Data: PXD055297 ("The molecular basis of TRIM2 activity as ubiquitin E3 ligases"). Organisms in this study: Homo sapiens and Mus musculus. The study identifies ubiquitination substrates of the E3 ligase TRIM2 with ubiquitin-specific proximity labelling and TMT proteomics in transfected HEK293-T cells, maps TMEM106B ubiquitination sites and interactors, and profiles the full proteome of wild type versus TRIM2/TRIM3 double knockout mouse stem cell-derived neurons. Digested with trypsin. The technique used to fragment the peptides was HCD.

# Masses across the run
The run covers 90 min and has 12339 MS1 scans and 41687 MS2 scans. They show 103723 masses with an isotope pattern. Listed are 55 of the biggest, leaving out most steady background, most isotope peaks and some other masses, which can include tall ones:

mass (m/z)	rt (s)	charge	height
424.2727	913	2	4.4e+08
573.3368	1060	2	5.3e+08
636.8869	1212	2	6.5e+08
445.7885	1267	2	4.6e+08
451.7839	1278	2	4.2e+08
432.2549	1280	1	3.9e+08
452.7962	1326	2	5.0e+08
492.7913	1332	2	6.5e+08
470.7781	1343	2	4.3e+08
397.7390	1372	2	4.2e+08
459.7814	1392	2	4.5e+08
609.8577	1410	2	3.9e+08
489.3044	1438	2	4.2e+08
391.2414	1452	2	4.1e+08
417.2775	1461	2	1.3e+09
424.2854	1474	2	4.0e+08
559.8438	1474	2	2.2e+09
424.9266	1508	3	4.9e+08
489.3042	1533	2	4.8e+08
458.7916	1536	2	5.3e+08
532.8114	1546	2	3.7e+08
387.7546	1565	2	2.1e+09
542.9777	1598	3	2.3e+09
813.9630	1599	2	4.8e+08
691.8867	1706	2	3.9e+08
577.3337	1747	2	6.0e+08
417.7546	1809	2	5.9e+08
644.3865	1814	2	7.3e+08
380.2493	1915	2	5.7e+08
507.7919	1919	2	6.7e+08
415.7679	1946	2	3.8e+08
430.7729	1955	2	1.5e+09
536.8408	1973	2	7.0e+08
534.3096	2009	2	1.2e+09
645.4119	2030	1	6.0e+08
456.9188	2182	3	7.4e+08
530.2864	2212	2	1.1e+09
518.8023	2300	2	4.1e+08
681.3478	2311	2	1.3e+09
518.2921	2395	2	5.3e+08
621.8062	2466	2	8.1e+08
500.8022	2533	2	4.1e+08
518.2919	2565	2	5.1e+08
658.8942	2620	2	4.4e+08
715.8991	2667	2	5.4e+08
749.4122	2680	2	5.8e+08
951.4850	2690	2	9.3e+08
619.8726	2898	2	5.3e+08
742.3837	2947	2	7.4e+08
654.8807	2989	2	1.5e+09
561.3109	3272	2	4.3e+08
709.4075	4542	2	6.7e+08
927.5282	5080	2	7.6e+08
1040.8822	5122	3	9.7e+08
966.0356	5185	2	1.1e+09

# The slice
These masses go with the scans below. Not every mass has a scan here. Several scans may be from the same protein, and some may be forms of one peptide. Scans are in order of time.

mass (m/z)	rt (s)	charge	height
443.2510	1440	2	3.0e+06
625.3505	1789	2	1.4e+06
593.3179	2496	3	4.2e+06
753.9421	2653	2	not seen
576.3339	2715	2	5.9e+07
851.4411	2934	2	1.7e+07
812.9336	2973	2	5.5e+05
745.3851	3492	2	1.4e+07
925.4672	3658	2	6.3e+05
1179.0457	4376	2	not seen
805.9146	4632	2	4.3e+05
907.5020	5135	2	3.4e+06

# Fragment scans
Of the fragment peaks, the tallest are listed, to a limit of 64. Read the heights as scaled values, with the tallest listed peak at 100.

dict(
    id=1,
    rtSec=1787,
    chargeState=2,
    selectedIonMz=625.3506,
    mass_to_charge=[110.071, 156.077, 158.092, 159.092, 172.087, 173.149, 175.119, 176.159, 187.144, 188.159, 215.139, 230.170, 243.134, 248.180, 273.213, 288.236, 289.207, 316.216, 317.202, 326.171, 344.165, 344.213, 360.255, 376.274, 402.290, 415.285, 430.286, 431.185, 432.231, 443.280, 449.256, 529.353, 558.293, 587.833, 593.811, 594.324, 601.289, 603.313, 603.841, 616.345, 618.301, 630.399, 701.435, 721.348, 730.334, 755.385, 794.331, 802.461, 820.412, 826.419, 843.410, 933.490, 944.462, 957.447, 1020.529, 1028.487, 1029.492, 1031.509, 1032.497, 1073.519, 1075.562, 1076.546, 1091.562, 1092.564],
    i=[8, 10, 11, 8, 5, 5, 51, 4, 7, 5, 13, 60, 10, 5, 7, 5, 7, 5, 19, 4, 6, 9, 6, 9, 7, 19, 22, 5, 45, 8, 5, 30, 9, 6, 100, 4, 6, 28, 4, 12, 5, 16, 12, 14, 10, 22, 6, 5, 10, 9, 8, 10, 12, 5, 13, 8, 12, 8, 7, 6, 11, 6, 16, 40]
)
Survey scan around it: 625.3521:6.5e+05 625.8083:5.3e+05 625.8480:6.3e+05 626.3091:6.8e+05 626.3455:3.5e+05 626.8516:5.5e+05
Proposed sequence: [+229.1629]-SLVTATSGER
Confidence: very strong, 99%
Runners-up: none found
Source protein: DNA-dependent protein kinase catalytic subunit (Prkdc, P97313)
Explained peaks: y1-NH3 at 158.09, y1 at 175.12, cleaved tag at 230.17, a1 at 289.21, b1 at 317.20, a2 at 402.29, b2 at 430.29, y4-NH3 at 431.19, b3 at 529.35, p-H2O^2 at 616.35, b4 at 630.40, b5 at 701.44, y7 at 721.35, y8 at 820.41, y9 at 933.49, b9 at 1075.56

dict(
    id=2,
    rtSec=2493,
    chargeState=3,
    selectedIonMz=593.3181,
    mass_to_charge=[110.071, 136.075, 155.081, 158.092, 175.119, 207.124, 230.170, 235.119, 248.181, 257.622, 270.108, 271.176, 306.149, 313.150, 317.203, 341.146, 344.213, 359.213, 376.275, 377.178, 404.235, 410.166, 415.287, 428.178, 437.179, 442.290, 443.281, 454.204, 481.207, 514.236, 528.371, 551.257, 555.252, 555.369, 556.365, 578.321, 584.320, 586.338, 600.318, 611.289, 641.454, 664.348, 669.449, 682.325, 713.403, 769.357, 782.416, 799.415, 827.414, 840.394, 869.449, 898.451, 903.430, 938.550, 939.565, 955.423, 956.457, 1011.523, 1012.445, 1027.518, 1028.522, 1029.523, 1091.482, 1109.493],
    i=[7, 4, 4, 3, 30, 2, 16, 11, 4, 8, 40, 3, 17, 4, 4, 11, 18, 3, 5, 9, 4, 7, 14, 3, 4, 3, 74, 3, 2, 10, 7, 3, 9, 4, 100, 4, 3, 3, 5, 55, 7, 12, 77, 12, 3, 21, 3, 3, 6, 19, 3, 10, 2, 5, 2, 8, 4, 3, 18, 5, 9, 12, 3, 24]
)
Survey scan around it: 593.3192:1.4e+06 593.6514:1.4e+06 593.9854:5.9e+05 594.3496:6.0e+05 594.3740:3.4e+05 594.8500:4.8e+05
Proposed sequence: [+229.1629]-NVLLPGDASAPHSDR
Confidence: very strong, 99%
Runners-up: none found
Source protein: Melatonin-related receptor (Gpr50, O88495)
Explained peaks: H immonium at 110.07, int(PG) at 155.08, y1-NH3 at 158.09, y1 at 175.12, int(PH-CO) at 207.12, cleaved tag at 230.17, int(PH) at 235.12, y4^2 at 257.62, int(PGD) at 270.11, y5^2 at 306.15, int(PGDA) at 341.15, b1 at 344.21, y3 at 377.18, a2 at 415.29, int(PGDAS) at 428.18, int(PHSD) at 437.18, b2 at 443.28, y4 at 514.24, a3 at 528.37, y11^2 at 555.25, b3 at 556.37, y5 at 611.29, a4 at 641.45, b4 at 669.45, y6 at 682.33, y7 at 769.36, y8 at 840.39, b7 at 938.55, y9 at 955.42, y10 at 1012.45, y11-H2O at 1091.48, y11 at 1109.49

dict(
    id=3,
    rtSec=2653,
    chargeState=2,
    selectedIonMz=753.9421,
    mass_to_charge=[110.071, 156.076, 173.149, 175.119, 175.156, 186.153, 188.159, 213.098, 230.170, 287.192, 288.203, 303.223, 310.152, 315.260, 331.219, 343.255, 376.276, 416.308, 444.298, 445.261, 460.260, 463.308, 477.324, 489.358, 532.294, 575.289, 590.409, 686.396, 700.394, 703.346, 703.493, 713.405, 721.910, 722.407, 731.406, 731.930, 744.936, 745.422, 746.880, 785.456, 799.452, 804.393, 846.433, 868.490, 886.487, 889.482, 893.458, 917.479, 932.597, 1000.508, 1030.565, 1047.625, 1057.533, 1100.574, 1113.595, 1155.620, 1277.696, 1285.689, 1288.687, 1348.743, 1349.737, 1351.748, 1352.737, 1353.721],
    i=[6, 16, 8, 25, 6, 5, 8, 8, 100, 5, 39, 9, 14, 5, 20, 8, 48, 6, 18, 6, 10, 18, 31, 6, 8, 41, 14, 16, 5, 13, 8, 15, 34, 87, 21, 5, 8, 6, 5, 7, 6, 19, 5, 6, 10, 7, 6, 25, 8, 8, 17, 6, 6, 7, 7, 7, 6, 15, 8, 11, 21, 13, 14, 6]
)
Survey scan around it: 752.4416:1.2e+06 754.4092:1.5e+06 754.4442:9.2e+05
Proposed sequence: [+229.1629]-TEDQTLITK[+229.1629]
Confidence: very strong, 99%
Runners-up: none found
Source protein: Cleavage stimulation factor subunit 3 (Cstf3, Q99LI7)
Explained peaks: cleaved tag at 230.17, a1 at 303.22, b1 at 331.22, y1 at 376.28, b2 at 460.26, y2 at 477.32, b3 at 575.29, y3 at 590.41, b4 at 703.35, y4 at 703.49, p-H2O^2 at 744.94, b5 at 804.39, a6 at 889.48, b6 at 917.48, y6 at 932.60, b7 at 1030.57, y7 at 1047.63, b8-H2O at 1113.60

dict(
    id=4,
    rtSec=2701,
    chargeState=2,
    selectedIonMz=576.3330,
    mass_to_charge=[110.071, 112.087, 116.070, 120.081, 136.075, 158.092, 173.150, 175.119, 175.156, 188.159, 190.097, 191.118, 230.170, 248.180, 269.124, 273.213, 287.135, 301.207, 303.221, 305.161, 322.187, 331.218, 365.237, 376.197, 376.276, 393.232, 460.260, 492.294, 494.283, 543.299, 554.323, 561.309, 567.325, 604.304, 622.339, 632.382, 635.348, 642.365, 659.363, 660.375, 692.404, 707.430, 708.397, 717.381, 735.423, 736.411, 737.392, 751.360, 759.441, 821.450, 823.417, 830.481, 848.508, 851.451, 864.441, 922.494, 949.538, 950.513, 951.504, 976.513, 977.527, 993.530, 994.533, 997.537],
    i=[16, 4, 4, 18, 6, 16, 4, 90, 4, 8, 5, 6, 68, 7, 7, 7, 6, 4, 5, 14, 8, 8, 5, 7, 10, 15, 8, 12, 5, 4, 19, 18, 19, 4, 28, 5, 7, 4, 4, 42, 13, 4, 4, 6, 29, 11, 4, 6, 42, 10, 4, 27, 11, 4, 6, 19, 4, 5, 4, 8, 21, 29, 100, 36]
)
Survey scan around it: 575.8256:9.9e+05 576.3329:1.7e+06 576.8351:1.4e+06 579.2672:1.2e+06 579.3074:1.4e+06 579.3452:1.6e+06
Proposed sequence: [+229.1629]-TETVVAFR
Confidence: very strong, 99%
Runners-up: none found
Source protein: DNA-dependent protein kinase catalytic subunit (Prkdc, P97313)
Explained peaks: R-NH3 immonium at 112.09, F immonium at 120.08, y1-NH3 at 158.09, y1 at 175.12, cleaved tag at 230.17, a1 at 303.22, y2-NH3 at 305.16, y2 at 322.19, b1 at 331.22, y3-NH3 at 376.20, b2 at 460.26, y4 at 492.29, b3-H2O at 543.30, b3 at 561.31, p-H2O^2 at 567.33, a4 at 632.38, b4-H2O at 642.37, b4 at 660.38, y6 at 692.40, b5 at 759.44, y7 at 821.45, b6 at 830.48

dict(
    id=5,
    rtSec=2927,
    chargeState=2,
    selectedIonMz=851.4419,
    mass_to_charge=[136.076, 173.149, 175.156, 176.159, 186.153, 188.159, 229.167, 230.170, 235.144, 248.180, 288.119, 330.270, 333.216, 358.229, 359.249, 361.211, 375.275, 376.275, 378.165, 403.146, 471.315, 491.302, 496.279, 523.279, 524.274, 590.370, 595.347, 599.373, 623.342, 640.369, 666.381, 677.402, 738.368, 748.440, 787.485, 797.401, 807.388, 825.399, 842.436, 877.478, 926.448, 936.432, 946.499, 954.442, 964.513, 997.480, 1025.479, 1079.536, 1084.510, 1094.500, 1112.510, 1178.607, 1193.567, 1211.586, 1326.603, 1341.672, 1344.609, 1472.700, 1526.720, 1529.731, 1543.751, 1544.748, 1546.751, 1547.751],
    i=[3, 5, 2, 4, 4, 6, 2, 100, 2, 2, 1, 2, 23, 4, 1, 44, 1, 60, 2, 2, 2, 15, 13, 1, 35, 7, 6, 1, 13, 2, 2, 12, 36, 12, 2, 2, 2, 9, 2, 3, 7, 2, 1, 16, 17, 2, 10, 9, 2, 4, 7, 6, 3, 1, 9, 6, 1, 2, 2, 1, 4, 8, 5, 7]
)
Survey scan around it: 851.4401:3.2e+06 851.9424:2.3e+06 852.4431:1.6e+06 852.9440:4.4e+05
Proposed sequence: [+229.1629]-MYVDSEASVDK[+229.1629]
Confidence: very strong, 99%
Runners-up: none found
Source protein: Delta-1-pyrroline-5-carboxylate synthase (Aldh18a1, Q9Z110)
Explained peaks: Y immonium at 136.08, cleaved tag at 230.17, int(SEA) at 288.12, a1 at 333.22, y1-NH3 at 359.25, b1 at 361.21, y1 at 376.28, int(YVD) at 378.17, int(DSEA) at 403.15, y2 at 491.30, a2 at 496.28, b2 at 524.27, y3 at 590.37, a3 at 595.35, b3 at 623.34, y4 at 677.40, b4 at 738.37, y5 at 748.44, a5 at 797.40, b5-H2O at 807.39, b5 at 825.40, p-H2O^2 at 842.44, y6 at 877.48, a6 at 926.45, b6-H2O at 936.43, y7-H2O at 946.50, b6 at 954.44, y7 at 964.51, a7 at 997.48, b7 at 1025.48, y8 at 1079.54, a8 at 1084.51, b8-H2O at 1094.50, b8 at 1112.51, y9 at 1178.61, b9-H2O at 1193.57, b9 at 1211.59, b10 at 1326.60, y10 at 1341.67

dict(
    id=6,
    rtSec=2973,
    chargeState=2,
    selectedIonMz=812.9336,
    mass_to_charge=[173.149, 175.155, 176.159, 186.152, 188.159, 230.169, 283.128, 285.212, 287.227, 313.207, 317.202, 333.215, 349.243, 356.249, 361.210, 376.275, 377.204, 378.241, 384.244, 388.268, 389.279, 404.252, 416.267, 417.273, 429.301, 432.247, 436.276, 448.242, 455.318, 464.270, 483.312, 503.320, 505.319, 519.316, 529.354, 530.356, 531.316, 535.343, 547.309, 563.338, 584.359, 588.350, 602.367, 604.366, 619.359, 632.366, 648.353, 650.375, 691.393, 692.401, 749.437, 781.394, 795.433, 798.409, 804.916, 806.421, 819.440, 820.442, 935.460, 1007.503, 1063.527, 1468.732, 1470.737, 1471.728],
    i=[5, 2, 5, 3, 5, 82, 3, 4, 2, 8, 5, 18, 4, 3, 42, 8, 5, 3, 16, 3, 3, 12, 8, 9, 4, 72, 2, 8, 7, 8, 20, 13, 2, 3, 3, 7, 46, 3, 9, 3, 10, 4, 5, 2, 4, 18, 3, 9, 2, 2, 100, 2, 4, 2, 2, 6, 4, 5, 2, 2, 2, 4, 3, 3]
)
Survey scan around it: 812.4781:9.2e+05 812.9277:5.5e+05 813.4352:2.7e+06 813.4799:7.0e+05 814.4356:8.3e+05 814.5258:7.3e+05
Proposed sequence: [+229.1629]-FSVQDAENEK[+229.1629]
Confidence: strong, 90%
Runners-up: none found
Source protein: Zinc transporter ZIP10 (Slc39a10, Q6P5F6)
Explained peaks: cleaved tag at 230.17, a1 at 349.24, y1 at 376.28, a2 at 436.28, b2 at 464.27, y2 at 505.32, a3 at 535.34, b3 at 563.34, y3 at 619.36, b4 at 691.39, b5 at 806.42, y5 at 819.44

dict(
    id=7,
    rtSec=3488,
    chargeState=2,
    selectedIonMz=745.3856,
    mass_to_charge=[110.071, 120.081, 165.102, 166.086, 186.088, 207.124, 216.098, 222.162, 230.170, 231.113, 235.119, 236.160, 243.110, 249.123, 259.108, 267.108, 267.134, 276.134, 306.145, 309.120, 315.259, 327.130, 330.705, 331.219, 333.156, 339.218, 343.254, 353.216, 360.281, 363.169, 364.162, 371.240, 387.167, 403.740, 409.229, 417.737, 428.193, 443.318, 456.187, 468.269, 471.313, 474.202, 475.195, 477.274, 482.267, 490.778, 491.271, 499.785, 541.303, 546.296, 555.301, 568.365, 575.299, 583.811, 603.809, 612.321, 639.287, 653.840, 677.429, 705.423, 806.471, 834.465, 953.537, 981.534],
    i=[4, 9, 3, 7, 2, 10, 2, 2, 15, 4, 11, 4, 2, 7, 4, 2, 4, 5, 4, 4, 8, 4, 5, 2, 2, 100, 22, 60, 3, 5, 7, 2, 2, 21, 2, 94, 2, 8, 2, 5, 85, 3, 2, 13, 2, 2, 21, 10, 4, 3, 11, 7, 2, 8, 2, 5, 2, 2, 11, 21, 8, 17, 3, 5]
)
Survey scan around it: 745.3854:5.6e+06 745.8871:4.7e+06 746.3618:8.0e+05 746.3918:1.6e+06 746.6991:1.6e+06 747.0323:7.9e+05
Proposed sequence: [+229.1629]-LQPHEFQGGTF
Confidence: very strong, 99%
Runners-up: none found
Source protein: Dihydrolipoyllysine-residue acetyltransferase component of pyruvate dehydrogenase complex, mitochondrial (Dlat, Q8BMF4)
Explained peaks: H immonium at 110.07, F immonium at 120.08, y1 at 166.09, int(QG) at 186.09, int(PH-CO) at 207.12, int(GGT) at 216.10, cleaved tag at 230.17, int(PH) at 235.12, int(QGG) at 243.11, y2-H2O at 249.12, int(HE) at 267.11, y2 at 267.13, int(FQ) at 276.13, y3-H2O at 306.15, a1 at 315.26, int(FQG) at 333.16, b1 at 343.25, y4-H2O at 363.17, int(PHE) at 364.16, b5^2 at 417.74, a2 at 443.32, b2 at 471.31, b6-H2O^2 at 482.27, b6^2 at 491.27, b7-H2O^2 at 546.30, b7^2 at 555.30, b3 at 568.37, b8-NH3^2 at 575.30, b8^2 at 583.81, b9-NH3^2 at 603.81, b9^2 at 612.32, int(PHEFQ) at 639.29, b10-H2O^2 at 653.84, a4 at 677.43, b4 at 705.42, a5 at 806.47, b5 at 834.47, a6 at 953.54, b6 at 981.53

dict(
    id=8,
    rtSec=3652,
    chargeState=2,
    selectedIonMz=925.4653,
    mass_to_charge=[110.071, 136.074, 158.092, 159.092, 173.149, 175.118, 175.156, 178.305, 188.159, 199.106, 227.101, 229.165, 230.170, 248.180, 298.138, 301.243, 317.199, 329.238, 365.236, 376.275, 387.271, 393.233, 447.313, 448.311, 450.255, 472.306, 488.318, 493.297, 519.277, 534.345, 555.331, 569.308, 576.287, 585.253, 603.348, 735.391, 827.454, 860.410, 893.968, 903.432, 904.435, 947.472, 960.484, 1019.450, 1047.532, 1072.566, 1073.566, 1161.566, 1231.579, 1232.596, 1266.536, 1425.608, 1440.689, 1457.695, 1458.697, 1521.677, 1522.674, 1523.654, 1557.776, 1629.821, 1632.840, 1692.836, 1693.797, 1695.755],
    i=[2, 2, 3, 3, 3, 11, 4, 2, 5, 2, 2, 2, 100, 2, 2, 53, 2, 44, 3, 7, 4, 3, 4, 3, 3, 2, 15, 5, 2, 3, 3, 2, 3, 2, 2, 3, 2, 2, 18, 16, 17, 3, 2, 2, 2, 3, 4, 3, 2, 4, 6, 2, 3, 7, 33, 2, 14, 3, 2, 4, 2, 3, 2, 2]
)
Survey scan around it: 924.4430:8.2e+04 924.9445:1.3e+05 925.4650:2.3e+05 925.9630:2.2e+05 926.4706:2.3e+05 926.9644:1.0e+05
Proposed sequence: [+229.1629]-VPEANSSWM[+15.9949]DTVIR
Confidence: moderate, 65%
Runners-up: something else [very weak, 35%]
Source protein: Dihydrolipoyllysine-residue acetyltransferase component of pyruvate dehydrogenase complex, mitochondrial (Dlat, Q8BMF4), if the peptide is right
Explained peaks: y1-NH3 at 158.09, W immonium at 159.09, y1 at 175.12, cleaved tag at 230.17, int(PEA) at 298.14, a1 at 301.24, b1 at 329.24, y3 at 387.27, y4 at 488.32, b3 at 555.33, y5 at 603.35, b6 at 827.45, y13-CH4SO at 1457.70

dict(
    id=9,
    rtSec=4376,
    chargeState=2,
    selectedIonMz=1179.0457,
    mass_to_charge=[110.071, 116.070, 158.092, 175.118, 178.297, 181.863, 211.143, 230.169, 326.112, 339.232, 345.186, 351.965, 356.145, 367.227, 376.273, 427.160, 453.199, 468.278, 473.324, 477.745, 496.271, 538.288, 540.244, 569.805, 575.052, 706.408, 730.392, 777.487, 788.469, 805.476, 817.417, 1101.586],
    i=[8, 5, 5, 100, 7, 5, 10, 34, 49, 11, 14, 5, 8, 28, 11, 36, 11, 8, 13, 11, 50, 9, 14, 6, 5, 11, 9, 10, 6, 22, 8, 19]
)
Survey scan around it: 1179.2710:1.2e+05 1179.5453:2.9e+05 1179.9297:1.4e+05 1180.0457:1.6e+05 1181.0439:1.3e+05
Proposed sequence: [+229.1629]-HEPLVLFC[+57.0215]ESC[+57.0215]DTLTC[+47.9847]R
Confidence: strong, 90%
Runners-up: none found
Source protein: Transcription intermediary factor 1-beta (Trim28, Q62318)
Explained peaks: H immonium at 110.07, y1-NH3 at 158.09, y1 at 175.12, int(PL) at 211.14, cleaved tag at 230.17, y2 at 326.11, a1 at 339.23, b1 at 367.23, y3 at 427.16, a2 at 468.28, b2 at 496.27, y4 at 540.24, b4 at 706.41, int(PLVLFC[+57.0215]) at 730.39, b5 at 805.48

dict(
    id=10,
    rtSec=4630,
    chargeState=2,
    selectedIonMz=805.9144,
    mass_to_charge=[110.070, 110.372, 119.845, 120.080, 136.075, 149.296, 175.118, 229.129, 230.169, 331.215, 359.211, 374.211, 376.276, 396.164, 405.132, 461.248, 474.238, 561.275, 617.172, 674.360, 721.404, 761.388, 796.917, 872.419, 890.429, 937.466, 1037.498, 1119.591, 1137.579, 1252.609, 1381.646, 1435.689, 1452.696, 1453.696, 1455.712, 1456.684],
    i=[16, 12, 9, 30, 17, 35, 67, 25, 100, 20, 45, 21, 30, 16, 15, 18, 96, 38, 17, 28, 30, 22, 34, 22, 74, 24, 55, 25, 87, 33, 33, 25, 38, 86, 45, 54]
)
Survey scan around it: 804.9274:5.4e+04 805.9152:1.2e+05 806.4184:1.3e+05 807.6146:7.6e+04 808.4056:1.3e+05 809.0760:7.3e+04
Proposed sequence: [+229.1629]-EDSISEFLSQAR
Confidence: very strong, 99%
Runners-up: none found
Source protein: G patch domain-containing protein 1 (Gpatch1, Q9DBM1)
Explained peaks: F immonium at 120.08, y1 at 175.12, y2-NH3 at 229.13, cleaved tag at 230.17, a1 at 331.22, b1 at 359.21, y3 at 374.21, y4 at 461.25, b2 at 474.24, b3 at 561.28, b4 at 674.36, y6 at 721.40, b5 at 761.39, p-H2O^2 at 796.92, b6-H2O at 872.42, b6 at 890.43, y8 at 937.47, b7 at 1037.50, y10-H2O at 1119.59, y10 at 1137.58, y11 at 1252.61

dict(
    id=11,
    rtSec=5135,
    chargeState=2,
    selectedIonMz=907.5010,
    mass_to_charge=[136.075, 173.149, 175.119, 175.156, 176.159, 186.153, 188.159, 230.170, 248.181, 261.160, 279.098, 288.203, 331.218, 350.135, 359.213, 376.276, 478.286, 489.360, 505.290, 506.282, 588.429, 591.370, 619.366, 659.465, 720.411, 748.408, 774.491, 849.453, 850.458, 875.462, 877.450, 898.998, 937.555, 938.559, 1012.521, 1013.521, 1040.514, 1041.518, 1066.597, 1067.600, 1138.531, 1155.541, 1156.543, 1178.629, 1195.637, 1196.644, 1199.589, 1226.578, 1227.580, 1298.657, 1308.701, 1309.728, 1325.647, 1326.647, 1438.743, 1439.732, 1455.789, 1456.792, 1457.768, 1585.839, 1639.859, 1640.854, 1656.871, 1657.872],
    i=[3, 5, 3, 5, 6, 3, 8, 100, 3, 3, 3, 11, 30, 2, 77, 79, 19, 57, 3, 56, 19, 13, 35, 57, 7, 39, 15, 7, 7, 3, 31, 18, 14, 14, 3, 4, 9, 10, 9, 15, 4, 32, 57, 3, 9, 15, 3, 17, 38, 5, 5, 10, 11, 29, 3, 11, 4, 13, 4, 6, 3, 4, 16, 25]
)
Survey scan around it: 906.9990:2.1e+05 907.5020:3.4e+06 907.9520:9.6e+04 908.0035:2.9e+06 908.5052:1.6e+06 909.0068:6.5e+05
Proposed sequence: [+229.1629]-EFLEEYDAVLK[+229.1629]
Confidence: very strong, 99%
Runners-up: none found
Source protein: Zinc transporter ZIP10 (Slc39a10, Q6P5F6)
Explained peaks: Y immonium at 136.08, cleaved tag at 230.17, int(FL) at 261.16, int(YD) at 279.10, a1 at 331.22, int(YDA) at 350.14, b1 at 359.21, y1 at 376.28, a2 at 478.29, y2 at 489.36, b2 at 506.28, y3 at 588.43, a3 at 591.37, b3 at 619.37, y4 at 659.47, a4 at 720.41, b4 at 748.41, y5 at 774.49, a5 at 849.45, a5 M+1 at 850.46, b5 at 877.45, p-NH3^2 at 899.00, y6 at 937.56, y6 M+1 at 938.56, a6 at 1012.52, a6 M+1 at 1013.52, b6 at 1040.51, b6 M+1 at 1041.52, y7 at 1066.60, b7 at 1155.54, y8 at 1195.64, b8 at 1226.58, b9 at 1325.65, b10 at 1438.74, y10 at 1455.79

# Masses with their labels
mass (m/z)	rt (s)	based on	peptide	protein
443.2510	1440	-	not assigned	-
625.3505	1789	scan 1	[+229.1629]-SLVTATSGER	Prkdc
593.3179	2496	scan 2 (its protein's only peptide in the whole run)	[+229.1629]-NVLLPGDASAPHSDR	Gpr50 (rests on one peptide)
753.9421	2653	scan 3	[+229.1629]-TEDQTLITK[+229.1629]	Cstf3
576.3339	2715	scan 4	[+229.1629]-TETVVAFR	Prkdc
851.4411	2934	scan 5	[+229.1629]-MYVDSEASVDK[+229.1629]	Aldh18a1
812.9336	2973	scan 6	[+229.1629]-FSVQDAENEK[+229.1629]	Slc39a10
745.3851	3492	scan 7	[+229.1629]-LQPHEFQGGTF	Dlat
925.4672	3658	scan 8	[+229.1629]-VPEANSSWM[+15.9949]DTVIR (uncertain)	Dlat, if the peptide is right
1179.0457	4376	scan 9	[+229.1629]-HEPLVLFC[+57.0215]ESC[+57.0215]DTLTC[+47.9847]R	Trim28
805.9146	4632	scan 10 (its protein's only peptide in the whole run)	[+229.1629]-EDSISEFLSQAR	Gpatch1 (rests on one peptide)
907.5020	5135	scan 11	[+229.1629]-EFLEEYDAVLK[+229.1629]	Slc39a10

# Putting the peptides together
- Scans 1 and 4: 2 peptides of DNA-dependent protein kinase catalytic subunit (Prkdc, P97313). These scans cover residues 868-877 and 3865-3872 of its 4128 residues.
- Scans 6 and 11: 2 peptides of Zinc transporter ZIP10 (Slc39a10, Q6P5F6). These scans cover residues 51-60 and 489-499 of its 833 residues.